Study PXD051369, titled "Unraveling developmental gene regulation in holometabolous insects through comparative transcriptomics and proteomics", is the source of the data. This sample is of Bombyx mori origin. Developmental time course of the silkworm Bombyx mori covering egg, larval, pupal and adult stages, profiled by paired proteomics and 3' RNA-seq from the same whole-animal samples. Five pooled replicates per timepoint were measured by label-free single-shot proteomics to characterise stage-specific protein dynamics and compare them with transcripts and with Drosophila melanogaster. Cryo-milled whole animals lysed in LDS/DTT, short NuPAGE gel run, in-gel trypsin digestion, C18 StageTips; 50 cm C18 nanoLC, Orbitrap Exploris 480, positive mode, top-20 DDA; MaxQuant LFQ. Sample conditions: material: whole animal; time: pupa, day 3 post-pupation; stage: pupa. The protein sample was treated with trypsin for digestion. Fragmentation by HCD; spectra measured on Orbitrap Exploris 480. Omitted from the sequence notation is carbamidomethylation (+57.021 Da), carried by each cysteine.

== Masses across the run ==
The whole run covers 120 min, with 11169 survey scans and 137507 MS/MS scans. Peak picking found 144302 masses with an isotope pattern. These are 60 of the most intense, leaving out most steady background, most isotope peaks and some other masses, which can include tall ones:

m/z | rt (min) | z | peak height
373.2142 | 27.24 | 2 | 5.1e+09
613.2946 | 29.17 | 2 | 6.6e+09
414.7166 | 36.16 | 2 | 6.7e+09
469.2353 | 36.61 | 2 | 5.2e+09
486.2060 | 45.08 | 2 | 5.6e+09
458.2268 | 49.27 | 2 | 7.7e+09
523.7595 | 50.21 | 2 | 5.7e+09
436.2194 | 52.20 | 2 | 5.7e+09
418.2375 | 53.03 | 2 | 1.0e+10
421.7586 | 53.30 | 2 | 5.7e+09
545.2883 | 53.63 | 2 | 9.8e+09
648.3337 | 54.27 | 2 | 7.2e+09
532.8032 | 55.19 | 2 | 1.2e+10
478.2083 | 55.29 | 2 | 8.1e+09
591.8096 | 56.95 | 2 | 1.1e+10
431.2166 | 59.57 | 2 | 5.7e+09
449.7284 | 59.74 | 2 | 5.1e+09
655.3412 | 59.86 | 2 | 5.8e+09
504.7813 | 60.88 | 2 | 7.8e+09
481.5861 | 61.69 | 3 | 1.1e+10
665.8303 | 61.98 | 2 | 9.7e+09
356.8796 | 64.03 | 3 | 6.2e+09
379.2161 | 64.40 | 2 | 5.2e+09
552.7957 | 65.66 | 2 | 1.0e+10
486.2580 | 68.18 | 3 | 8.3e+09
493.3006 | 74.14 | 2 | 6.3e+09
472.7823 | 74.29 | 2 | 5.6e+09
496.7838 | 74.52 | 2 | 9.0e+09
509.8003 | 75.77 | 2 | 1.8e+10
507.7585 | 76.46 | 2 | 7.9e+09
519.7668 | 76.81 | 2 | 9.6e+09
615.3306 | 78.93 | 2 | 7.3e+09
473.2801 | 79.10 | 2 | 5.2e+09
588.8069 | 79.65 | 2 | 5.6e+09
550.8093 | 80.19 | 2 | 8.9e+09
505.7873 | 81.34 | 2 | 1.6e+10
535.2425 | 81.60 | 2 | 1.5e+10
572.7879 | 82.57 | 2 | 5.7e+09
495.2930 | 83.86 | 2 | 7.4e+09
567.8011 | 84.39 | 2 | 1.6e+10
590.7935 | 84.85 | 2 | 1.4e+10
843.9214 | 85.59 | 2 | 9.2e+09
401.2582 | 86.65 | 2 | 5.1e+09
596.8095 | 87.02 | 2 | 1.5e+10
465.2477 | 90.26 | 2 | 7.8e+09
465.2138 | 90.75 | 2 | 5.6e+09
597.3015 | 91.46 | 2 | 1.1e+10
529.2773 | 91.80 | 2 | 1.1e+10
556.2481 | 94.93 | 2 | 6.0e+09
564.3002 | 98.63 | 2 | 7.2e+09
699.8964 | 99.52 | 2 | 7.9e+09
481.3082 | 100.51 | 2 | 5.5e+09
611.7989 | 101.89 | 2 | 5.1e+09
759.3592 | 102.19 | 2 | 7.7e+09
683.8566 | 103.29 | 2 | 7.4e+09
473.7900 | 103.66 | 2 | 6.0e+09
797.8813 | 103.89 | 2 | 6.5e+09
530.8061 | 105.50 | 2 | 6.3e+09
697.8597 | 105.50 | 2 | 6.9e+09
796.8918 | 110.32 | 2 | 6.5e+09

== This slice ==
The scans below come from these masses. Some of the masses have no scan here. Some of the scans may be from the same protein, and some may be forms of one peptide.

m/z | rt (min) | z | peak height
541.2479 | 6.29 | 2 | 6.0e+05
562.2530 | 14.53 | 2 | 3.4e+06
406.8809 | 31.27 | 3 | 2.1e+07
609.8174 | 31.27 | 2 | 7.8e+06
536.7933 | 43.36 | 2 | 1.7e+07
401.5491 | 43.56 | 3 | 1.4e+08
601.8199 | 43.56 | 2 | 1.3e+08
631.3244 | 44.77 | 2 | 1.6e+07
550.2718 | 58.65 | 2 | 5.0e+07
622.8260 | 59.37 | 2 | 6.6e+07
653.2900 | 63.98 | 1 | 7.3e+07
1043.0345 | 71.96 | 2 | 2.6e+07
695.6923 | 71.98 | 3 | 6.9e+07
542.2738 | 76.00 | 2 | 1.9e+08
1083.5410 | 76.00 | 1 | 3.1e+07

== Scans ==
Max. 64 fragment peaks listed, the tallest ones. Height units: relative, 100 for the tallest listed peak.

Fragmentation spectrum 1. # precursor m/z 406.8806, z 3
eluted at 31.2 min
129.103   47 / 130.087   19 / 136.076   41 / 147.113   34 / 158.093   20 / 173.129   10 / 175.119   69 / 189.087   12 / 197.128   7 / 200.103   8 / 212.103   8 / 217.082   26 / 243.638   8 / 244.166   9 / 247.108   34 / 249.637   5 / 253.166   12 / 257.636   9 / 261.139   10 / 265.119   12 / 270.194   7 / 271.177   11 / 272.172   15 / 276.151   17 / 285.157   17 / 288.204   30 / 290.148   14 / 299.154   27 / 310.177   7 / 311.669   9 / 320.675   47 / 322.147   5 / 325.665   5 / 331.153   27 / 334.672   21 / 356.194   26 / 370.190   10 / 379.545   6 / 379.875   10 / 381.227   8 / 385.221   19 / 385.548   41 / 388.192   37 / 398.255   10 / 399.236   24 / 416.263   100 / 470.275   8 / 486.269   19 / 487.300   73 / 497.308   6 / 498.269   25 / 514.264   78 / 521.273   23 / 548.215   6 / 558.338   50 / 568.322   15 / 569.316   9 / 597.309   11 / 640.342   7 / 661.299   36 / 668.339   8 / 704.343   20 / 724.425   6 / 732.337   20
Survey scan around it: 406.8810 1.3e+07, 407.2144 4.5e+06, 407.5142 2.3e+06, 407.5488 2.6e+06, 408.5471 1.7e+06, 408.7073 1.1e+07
Fragment ions: y1 +R = 175.119; y2 +L = 288.204; y3 +Q = 416.263; y4 +A = 487.300; y5 +A = 558.338; b2 +LR = 270.194; b3 +D = 385.221; b4 +E = 514.264; b4(2+) = 257.636; b5 +M(ox) = 661.299; b5(2+) = 331.153; b6 +A = 732.337; y1-NH3 = 158.093; y2-NH3 = 271.177; y3-H2O = 398.255; y3-NH3 = 399.236; y4-NH3 = 470.275; b2-NH3 = 253.166; b5-H2O(2+) = 322.147; b6-CH4SO = 668.339; a4 = 486.269; a6 = 704.343; p-CH4SO(3+) = 385.548; int. AQ = 200.103; int. RDEM(ox) = 548.215
Top hit: LRDEM(ox)AAQLR
ID confidence: 99%
From: Lamin Dm0 (101743323, A0A8R1WPW6)

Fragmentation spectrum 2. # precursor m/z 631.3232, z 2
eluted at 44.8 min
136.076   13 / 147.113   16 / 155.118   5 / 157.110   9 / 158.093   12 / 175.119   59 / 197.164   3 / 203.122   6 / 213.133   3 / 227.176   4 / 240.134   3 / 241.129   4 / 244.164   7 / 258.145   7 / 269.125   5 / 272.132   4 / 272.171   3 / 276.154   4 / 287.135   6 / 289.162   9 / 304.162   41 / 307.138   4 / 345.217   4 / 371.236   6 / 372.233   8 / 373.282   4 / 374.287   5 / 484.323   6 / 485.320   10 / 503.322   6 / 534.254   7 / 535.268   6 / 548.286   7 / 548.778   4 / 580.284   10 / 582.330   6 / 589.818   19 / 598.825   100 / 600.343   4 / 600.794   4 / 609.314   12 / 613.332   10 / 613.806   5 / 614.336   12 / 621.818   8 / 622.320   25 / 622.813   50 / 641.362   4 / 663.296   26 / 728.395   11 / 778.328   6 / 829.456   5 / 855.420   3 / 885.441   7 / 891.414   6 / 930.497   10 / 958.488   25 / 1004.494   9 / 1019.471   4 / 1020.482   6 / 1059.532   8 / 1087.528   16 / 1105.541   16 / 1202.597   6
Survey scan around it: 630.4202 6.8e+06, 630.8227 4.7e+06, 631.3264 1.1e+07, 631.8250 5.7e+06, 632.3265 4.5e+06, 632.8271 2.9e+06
Fragment ions: y1 +R = 175.119; y2 +E = 304.162; y4 +TE = 534.254; y5 +E = 663.296; y6 +D = 778.328; y7 +L = 891.414; y8 +L = 1004.494; y9 +T = 1105.541; b4 = 484.323; b6 +DE = 728.395; b8 +TE = 958.488; b9 +E = 1087.528; y1-H2O = 157.110; y1-NH3 = 158.093; y2-NH3 = 287.135; b2-NH3 = 241.129; b5-NH3 = 582.330; b9-H2O(2+) = 535.268; a8 = 930.497; a9 = 1059.532; p-H2O(2+) = 622.320; p-NH3(2+) = 622.813; int. LL = 227.176
Top hit: RTLLDETEER
ID confidence: 99%
From: Lamin Dm0 (101743323, A0A8R1WPW6)

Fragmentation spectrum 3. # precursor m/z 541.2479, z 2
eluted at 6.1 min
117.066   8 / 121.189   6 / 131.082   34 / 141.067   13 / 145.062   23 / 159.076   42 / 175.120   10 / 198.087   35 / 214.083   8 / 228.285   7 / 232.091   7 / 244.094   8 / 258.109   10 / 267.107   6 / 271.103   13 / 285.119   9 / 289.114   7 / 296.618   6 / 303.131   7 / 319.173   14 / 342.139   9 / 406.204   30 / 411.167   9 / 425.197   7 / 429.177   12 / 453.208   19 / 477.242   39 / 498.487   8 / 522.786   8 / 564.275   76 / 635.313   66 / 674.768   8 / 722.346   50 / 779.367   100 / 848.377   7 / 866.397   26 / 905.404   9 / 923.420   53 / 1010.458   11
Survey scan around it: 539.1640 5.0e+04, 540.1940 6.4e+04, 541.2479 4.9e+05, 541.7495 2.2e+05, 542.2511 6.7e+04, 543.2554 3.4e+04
Fragment ions: y1 +R = 175.120; y3 +GS = 319.173; y4 +S = 406.204; y5 +A = 477.242; y6 +S = 564.275; y7 +A = 635.313; y8 +S = 722.346; y9 +G = 779.367; y10 +S = 866.397; y11 +G = 923.420; y12 +S = 1010.458; b2 +AS = 159.076; b4 +GS = 303.131; y11-H2O = 905.404; y11-H2O(2+) = 453.208; b2-H2O = 141.067; b3-H2O = 198.087; b4-H2O = 285.119; b5-H2O = 342.139; b6-H2O = 429.177; a2 = 131.082; int. SG-CO = 117.066; int. SG = 145.062; int. SGSG = 289.114
Top hit: ASGSGSASASGSR
ID confidence: 99%
From: Lamin Dm0 (101743323, A0A8R1WPW6)

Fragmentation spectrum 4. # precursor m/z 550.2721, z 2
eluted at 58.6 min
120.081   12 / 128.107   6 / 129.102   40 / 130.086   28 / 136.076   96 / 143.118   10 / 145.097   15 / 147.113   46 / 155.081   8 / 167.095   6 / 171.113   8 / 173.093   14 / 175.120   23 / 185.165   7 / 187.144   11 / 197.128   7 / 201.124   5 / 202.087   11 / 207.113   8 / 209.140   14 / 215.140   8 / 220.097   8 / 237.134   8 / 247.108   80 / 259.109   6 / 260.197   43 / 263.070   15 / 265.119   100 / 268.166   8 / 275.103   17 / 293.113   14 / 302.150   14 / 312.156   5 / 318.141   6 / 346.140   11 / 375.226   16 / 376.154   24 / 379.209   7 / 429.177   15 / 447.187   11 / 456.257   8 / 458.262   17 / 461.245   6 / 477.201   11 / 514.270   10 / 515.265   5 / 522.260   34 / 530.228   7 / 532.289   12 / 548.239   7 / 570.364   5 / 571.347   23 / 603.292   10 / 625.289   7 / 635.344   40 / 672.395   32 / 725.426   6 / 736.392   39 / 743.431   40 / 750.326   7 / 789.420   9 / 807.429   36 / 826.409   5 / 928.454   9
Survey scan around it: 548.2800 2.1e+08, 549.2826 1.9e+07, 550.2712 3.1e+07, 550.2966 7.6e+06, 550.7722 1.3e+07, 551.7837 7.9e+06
Fragment ions: y1 +K = 147.113; y2 +I = 260.197; y3 +D = 375.226; y4 +M(ox) = 522.260; y5 +L = 635.344; y6 +T = 736.392; y7 +A = 807.429; b2 +EY = 293.113; y1-H2O = 129.102; y1-NH3 = 130.086; y4-CH4SO = 458.262; y5-CH4SO = 571.347; y6-CH4SO = 672.395; y7-CH4SO = 743.431; y7-H2O = 789.420; b2-H2O = 275.103; b3-H2O = 346.140; b4-H2O = 447.187; a2 = 265.119; int. AT-CO = 145.097; int. AT-H2O = 155.081; int. AT = 173.093; int. TL-CO = 187.144; int. TL-H2O = 197.128; int. TL = 215.140; int. M(ox)D = 263.070; int. LM(ox)D = 376.154; int. TLM(ox)D = 477.201; immonium Y = 136.076
Top hit: EYATLM(ox)DIK
ID confidence: 99%
From: Lamin Dm0 (101743323, A0A8R1WPW6)

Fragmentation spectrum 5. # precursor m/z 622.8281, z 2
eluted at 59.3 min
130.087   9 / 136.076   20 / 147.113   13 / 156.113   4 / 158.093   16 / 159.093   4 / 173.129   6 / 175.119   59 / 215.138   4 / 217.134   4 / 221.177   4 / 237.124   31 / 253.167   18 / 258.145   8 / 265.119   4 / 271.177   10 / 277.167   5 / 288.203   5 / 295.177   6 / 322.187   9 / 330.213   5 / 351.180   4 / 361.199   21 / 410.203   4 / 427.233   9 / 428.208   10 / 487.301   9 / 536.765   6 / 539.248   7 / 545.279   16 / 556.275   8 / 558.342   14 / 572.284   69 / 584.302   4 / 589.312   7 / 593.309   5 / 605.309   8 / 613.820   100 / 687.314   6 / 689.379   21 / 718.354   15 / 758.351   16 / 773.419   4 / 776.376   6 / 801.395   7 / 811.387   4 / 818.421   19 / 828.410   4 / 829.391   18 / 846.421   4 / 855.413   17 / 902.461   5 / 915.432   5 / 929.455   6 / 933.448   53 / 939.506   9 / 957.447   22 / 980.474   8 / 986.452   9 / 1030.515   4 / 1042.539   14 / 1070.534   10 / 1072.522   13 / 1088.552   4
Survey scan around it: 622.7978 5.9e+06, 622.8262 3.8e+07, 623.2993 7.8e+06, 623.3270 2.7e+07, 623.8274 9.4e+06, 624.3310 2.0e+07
Relative to scan 1, the neutral mass is about 26.02 Da heavier. The peaks in common include scan 1's y1, y2, y4 and y5. Moved by the same mass: that scan's b5 to 687.314, b6 to 758.351.
Fragment ions: y1 +R = 175.119; y2 +L = 288.203; y4 +AQ = 487.301; y5 +A = 558.342; y6 +M = 689.379; y7 +E = 818.421; y8 +D = 933.448; y9(2+) +R = 545.279; b3 +(ac)-LRD = 427.233; b4 +E = 556.275; b5 +M = 687.314; b6 +A = 758.351; b7 +A = 829.391; b8 +Q = 957.447; b9 +L = 1070.534; y1-NH3 = 158.093; y2-NH3 = 271.177; y7-NH3 = 801.395; y8-H2O = 915.432; y9-NH3 = 1072.522; y9-NH3(2+) = 536.765; b2-NH3 = 295.177; b3-NH3 = 410.203; b4-NH3 = 539.248; b7-H2O = 811.387; a8 = 929.455; a9 = 1042.539; p-H2O(2+) = 613.820
Top hit: (ac)-LRDEMAAQLR
ID confidence: 90%
From: Lamin Dm0 (101743323, A0A8R1WPW6)

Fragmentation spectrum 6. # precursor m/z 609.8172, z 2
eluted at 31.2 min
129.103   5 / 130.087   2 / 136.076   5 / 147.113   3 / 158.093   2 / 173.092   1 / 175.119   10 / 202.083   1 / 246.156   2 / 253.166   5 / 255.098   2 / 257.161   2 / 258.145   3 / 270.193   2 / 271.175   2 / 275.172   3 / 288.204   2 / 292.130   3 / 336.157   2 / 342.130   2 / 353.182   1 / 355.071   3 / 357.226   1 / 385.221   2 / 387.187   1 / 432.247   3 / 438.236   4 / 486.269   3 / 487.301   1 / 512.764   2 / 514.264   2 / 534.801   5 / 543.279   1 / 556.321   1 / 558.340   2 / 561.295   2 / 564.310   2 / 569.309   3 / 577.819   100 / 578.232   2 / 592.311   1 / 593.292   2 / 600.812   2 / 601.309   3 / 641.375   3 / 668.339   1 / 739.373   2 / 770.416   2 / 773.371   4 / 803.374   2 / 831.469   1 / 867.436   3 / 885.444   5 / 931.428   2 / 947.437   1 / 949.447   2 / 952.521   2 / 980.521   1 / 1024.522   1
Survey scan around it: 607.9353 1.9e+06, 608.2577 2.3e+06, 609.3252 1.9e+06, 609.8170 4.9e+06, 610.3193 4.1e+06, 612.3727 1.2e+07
The same neutral mass as scan 1, in a different charge state and at about the same time. The peaks in common include scan 1's b2, b3, b4, y1, y2, y4 and y5.
Fragment ions: y1 +R = 175.119; y2 +L = 288.204; y4 +AQ = 487.301; y5 +A = 558.340; y8 +DEM(ox) = 949.447; b2 +LR = 270.193; b3 +D = 385.221; b4 +E = 514.264; b7 +M(ox)AA = 803.374; b8 +Q = 931.428; y1-NH3 = 158.093; y2-NH3 = 271.175; y6-CH4SO = 641.375; y7-CH4SO = 770.416; y8-CH4SO = 885.444; b2-NH3 = 253.166; b6-CH4SO = 668.339; b7-CH4SO = 739.373; b8-CH4SO = 867.436; b9-CH4SO = 980.521; a3 = 357.226; a4 = 486.269; p-CH4SO(2+) = 577.819; p-H2O(2+) = 600.812; p-NH3(2+) = 601.309
Top hit: LRDEM(ox)AAQLR
ID confidence: 99%
From: Lamin Dm0 (101743323, A0A8R1WPW6)

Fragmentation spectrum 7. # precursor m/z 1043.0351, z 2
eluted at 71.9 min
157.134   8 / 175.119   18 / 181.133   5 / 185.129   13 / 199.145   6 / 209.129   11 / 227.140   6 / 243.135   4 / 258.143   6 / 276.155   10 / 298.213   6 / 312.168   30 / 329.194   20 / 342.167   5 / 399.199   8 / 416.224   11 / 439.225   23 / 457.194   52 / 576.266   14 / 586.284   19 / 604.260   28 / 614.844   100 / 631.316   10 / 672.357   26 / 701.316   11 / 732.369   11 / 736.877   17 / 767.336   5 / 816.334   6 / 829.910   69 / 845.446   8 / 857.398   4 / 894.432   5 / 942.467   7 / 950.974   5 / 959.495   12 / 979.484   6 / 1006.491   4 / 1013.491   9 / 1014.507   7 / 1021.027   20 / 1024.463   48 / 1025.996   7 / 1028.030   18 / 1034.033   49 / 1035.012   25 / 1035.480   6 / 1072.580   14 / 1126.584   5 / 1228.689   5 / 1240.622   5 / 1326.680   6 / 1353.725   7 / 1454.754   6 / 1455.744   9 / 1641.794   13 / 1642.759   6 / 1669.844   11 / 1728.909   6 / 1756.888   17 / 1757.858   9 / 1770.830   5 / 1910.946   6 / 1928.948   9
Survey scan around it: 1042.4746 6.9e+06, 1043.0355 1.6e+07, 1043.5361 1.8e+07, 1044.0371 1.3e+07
Fragment ions: y1 +R = 175.119; y3 +PG = 329.194; y4 +S = 416.224; y6 +SQ = 631.316; y7 +T = 732.369; y8 +L = 845.446; y9 +N = 959.495; y10 +L = 1072.580; y11 +R = 1228.689; y11(2+) = 614.844; y12(2+) +D = 672.357; y13(2+) +E = 736.877; y15(2+) +GE = 829.910; y16(2+) +E = 894.432; y17(2+) +L = 950.974; b2 +AL = 185.129; b3 +L = 298.213; b8 = 857.398; b9 +R = 1013.491; b10 +L = 1126.584; b11 +N = 1240.622; b13 +LT = 1454.754; b15 +SQ = 1669.844; b16 +S = 1756.888; b18 +PG = 1910.946; y3-NH3 = 312.168; y4-NH3 = 399.199; y9-NH3 = 942.467; y12-NH3 = 1326.680; y15-NH3 = 1641.794; y16-NH3 = 1770.830; a2 = 157.134; p-H2O(2+) = 1034.033; int. LE = 243.135
Top hit: ALLEGEEDRLNLTSQSPGR
ID confidence: 99%
From: Lamin Dm0 (101743323, A0A8R1WPW6)

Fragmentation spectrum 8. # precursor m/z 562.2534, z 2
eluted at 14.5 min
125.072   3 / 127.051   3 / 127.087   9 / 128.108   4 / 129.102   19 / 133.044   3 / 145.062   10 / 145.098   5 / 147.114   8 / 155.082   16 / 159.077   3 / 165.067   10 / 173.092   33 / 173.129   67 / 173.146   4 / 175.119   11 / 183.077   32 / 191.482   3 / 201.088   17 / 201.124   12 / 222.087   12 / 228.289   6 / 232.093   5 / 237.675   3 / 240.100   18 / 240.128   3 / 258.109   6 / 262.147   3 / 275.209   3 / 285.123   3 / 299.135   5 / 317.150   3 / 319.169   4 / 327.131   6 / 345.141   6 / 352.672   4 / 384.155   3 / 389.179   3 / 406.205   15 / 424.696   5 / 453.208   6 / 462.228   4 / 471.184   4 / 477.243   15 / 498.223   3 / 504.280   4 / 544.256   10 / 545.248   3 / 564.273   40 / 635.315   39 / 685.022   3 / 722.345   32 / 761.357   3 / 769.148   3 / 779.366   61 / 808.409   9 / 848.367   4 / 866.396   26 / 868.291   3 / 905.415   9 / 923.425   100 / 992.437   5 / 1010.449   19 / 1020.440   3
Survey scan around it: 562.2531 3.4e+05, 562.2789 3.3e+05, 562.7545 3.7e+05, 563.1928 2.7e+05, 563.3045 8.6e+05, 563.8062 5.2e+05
Compared with scan 3, the neutral mass is about 42.01 Da heavier. Shared peaks include that scan's y5, y6, y7, y8, y9, y10, y11 and y12. Shifted by that mass: that scan's b2 to 201.088, b4 to 345.141.
Fragment ions: y1 +R = 175.119; y3 +GS = 319.169; y4 +S = 406.205; y5 +A = 477.243; y6 +S = 564.273; y7 +A = 635.315; y8 +S = 722.345; y9 +G = 779.366; y10 +S = 866.396; y11 +G = 923.425; y12 +S = 1010.449; b2 +(ac)-AS = 201.088; b3 +G = 258.109; b4 +S = 345.141; y4-NH3 = 389.179; y8-H2O(2+) = 352.672; y9-H2O = 761.357; y10-H2O(2+) = 424.696; y11-H2O = 905.415; y11-H2O(2+) = 453.208; y12-H2O = 992.437; b2-H2O = 183.077; b3-H2O = 240.100; b4-H2O = 327.131; b5-H2O = 384.155; b6-H2O = 471.184; a2 = 173.092; int. SG-H2O = 127.051; int. SG = 145.062; int. SA = 159.077; int. SGS = 232.093
Top hit: (ac)-ASGSGSASASGSR
ID confidence: 80%
From: Lamin Dm0 (101743323, A0A8R1WPW6), if the peptide is right

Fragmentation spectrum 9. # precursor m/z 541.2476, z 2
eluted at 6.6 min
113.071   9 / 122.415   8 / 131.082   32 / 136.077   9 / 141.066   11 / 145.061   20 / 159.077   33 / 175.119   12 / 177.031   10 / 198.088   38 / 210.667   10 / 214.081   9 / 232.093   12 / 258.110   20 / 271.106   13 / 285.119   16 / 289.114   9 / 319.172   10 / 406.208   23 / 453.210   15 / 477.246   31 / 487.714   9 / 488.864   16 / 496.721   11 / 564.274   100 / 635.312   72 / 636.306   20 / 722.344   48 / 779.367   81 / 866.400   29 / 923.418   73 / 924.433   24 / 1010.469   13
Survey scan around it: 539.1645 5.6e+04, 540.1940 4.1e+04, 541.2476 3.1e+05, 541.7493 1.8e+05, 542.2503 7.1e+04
Same precursor as scan 3. The peaks in common include scan 3's y4, y5, y6, y7, y8, y9, y10 and y11.
Fragment ions: y1 +R = 175.119; y3 +GS = 319.172; y4 +S = 406.208; y5 +A = 477.246; y6 +S = 564.274; y7 +A = 635.312; y8 +S = 722.344; y9 +G = 779.367; y10 +S = 866.400; y11 +G = 923.418; b2 +AS = 159.077; y11-H2O(2+) = 453.210; y12-H2O(2+) = 496.721; b2-H2O = 141.066; b3-H2O = 198.088; b4-H2O = 285.119; a2 = 131.082; int. SG = 145.061; int. SGS-H2O = 214.081; int. SGS = 232.093; int. SGSG = 289.114
Top hit: ASGSGSASASGSR
ID confidence: 99%
From: Lamin Dm0 (101743323, A0A8R1WPW6)

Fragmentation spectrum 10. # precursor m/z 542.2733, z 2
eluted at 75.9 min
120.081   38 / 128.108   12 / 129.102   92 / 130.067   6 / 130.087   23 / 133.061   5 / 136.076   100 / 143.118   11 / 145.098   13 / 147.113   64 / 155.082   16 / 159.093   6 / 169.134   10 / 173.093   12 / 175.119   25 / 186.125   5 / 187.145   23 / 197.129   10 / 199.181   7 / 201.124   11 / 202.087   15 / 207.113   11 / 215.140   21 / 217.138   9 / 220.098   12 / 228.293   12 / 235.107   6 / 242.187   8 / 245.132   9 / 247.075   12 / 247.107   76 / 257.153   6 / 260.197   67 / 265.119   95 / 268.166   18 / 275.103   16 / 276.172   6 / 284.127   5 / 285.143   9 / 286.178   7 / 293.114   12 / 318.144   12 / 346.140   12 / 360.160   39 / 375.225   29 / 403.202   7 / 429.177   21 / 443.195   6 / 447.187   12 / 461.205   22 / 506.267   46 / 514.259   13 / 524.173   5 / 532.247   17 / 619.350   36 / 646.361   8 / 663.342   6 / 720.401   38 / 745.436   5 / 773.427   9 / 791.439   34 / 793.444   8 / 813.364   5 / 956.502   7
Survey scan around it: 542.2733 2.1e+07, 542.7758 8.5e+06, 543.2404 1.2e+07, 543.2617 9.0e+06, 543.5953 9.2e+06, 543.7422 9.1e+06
Relative to scan 4, the neutral mass is about 16.00 Da lighter. Recurring here: that scan's b2, y1, y2 and y3. Shifted by that mass: scan 4's y4 to 506.267, y5 to 619.350, y6 to 720.401, y7 to 791.439.
Fragment ions: y1 +K = 147.113; y2 +I = 260.197; y3 +D = 375.225; y4 +M = 506.267; y5 +L = 619.350; y6 +T = 720.401; y7 +A = 791.439; b2 +EY = 293.114; y1-H2O = 129.102; y1-NH3 = 130.087; y2-H2O = 242.187; y7-H2O = 773.427; b2-H2O = 275.103; b3-H2O = 346.140; b4-H2O = 447.187; a2 = 265.119; int. AT-CO = 145.098; int. AT-H2O = 155.082; int. AT = 173.093; int. TL-CO = 187.145; int. TL-H2O = 197.129; int. YA-CO = 207.113; int. TL = 215.140; int. LM-CO = 217.138; int. YA = 235.107; int. LM = 245.132; int. MD = 247.075; int. ATL-H2O = 268.166; int. ATL = 286.178; int. LMD = 360.160; int. TLMD = 461.205; immonium Y = 136.076
Top hit: EYATLMDIK
ID confidence: 99%
From: Lamin Dm0 (101743323, A0A8R1WPW6)

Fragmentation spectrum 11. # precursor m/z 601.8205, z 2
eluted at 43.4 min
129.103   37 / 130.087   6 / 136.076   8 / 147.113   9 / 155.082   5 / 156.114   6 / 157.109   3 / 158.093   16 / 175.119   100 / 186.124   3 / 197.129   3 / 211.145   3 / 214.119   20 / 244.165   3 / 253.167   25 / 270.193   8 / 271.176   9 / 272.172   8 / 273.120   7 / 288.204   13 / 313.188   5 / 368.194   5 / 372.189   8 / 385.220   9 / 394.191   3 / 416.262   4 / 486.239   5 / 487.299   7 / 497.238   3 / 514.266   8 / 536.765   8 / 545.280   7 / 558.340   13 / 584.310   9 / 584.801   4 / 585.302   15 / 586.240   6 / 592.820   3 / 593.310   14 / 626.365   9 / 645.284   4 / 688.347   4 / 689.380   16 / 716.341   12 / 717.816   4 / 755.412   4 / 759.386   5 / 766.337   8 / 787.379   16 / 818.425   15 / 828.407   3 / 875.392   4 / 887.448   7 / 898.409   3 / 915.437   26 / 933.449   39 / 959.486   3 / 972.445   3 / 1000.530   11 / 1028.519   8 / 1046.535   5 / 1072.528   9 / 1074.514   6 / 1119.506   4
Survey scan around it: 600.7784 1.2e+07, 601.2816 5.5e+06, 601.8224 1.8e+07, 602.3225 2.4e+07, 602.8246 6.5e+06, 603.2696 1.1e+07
Relative to scan 6, the neutral mass is about 15.99 Da lighter. The peaks in common include scan 6's b2, b3, b4, y1, y2, y4 and y5. Shifted by that mass: that scan's b7 to 787.379, b8 to 915.437, y8 to 933.449.
Fragment ions: y1 +R = 175.119; y2 +L = 288.204; y3 +Q = 416.262; y4 +A = 487.299; y5 +A = 558.340; y6 +M = 689.380; y7 +E = 818.425; y8 +D = 933.449; y9(2+) +R = 545.280; b2 +LR = 270.193; b3 +D = 385.220; b4 +E = 514.266; b6 +MA = 716.341; b7 +A = 787.379; b7(2+) = 394.191; b8 +Q = 915.437; b9 +L = 1028.519; y1-H2O = 157.109; y1-NH3 = 158.093; y2-NH3 = 271.176; y9-NH3 = 1072.528; y9-NH3(2+) = 536.765; b2-NH3 = 253.167; b3-NH3 = 368.194; b4-NH3 = 497.238; b8-NH3 = 898.409; a6 = 688.347; a7 = 759.386; a8 = 887.448; a9 = 1000.530; p-H2O(2+) = 592.820; p-NH3(2+) = 593.310; int. AQL = 313.188
Top hit: LRDEMAAQLR
ID confidence: 99%
From: Lamin Dm0 (101743323, A0A8R1WPW6)

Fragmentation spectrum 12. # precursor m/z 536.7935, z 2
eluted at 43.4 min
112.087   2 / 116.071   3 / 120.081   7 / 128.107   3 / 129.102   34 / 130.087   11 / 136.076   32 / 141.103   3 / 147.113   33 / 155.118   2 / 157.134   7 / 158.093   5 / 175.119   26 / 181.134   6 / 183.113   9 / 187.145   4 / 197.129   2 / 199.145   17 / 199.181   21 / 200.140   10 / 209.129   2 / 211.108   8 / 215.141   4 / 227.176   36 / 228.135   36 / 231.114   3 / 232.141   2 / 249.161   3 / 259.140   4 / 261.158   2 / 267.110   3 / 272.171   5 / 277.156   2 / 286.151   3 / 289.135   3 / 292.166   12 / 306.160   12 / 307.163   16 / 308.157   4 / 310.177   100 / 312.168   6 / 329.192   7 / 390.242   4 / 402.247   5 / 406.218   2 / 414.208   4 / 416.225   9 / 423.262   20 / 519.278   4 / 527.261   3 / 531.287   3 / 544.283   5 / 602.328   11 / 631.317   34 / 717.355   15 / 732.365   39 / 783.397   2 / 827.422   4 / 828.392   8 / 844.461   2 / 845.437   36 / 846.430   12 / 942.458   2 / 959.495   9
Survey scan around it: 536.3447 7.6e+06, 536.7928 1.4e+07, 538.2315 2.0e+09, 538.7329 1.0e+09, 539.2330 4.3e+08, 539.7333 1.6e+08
Compared with scan 7, this peptide measures about 1012.48 Da lighter. Recurring here: that scan's y1, y3, y4, y6, y7 and y9. Shifted by that mass: scan 7's b11 to 228.135 (b2 here).
Fragment ions: y1 +R = 175.119; y2 +G = 232.141; y3 +P = 329.192; y4 +S = 416.225; y5 +Q = 544.283; y6 +S = 631.317; y7 +T = 732.365; y9 +NL = 959.495; b2 +LN = 228.135; y1-NH3 = 158.093; y3-NH3 = 312.168; y5-NH3 = 527.261; y9-NH3 = 942.458; b2-NH3 = 211.108; a2 = 200.140; immonium R-NH3 = 112.087
Top hit: LNLTSQSPGR
ID confidence: 99%
From: Lamin Dm0 (101743323, A0A8R1WPW6)

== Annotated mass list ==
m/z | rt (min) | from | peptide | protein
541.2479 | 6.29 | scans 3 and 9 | ASGSGSASASGSR | Lamin Dm0 (A0A8R1WPW6)
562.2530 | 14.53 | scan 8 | (ac)-ASGSGSASASGSR (uncertain) | Lamin Dm0 (A0A8R1WPW6), if the peptide is right
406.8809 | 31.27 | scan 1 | LRDEM(ox)AAQLR | Lamin Dm0 (A0A8R1WPW6)
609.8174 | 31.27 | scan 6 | LRDEM(ox)AAQLR | Lamin Dm0 (A0A8R1WPW6)
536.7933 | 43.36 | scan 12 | LNLTSQSPGR | Lamin Dm0 (A0A8R1WPW6)
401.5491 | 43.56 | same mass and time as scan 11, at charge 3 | LRDEMAAQLR | Lamin Dm0 (A0A8R1WPW6)
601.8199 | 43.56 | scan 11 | LRDEMAAQLR | Lamin Dm0 (A0A8R1WPW6)
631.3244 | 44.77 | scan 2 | RTLLDETEER | Lamin Dm0 (A0A8R1WPW6)
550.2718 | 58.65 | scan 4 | EYATLM(ox)DIK | Lamin Dm0 (A0A8R1WPW6)
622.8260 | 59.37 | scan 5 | (ac)-LRDEMAAQLR | Lamin Dm0 (A0A8R1WPW6)
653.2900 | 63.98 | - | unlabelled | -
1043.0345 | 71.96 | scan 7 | ALLEGEEDRLNLTSQSPGR | Lamin Dm0 (A0A8R1WPW6)
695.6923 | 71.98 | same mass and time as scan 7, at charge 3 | ALLEGEEDRLNLTSQSPGR | Lamin Dm0 (A0A8R1WPW6)
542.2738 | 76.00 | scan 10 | EYATLMDIK | Lamin Dm0 (A0A8R1WPW6)
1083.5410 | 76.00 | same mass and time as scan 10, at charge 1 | EYATLMDIK | Lamin Dm0 (A0A8R1WPW6)

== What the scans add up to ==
- Scans 1, 2, 3, 4, 5, 6, 7, 9, 10, 11 and 12: 6 peptides of Lamin Dm0 (101743323, A0A8R1WPW6). These scans cover residues 377-395, 407-425, 429-441 and 457-466 of its 620 residues. Scan 8 may belong here too.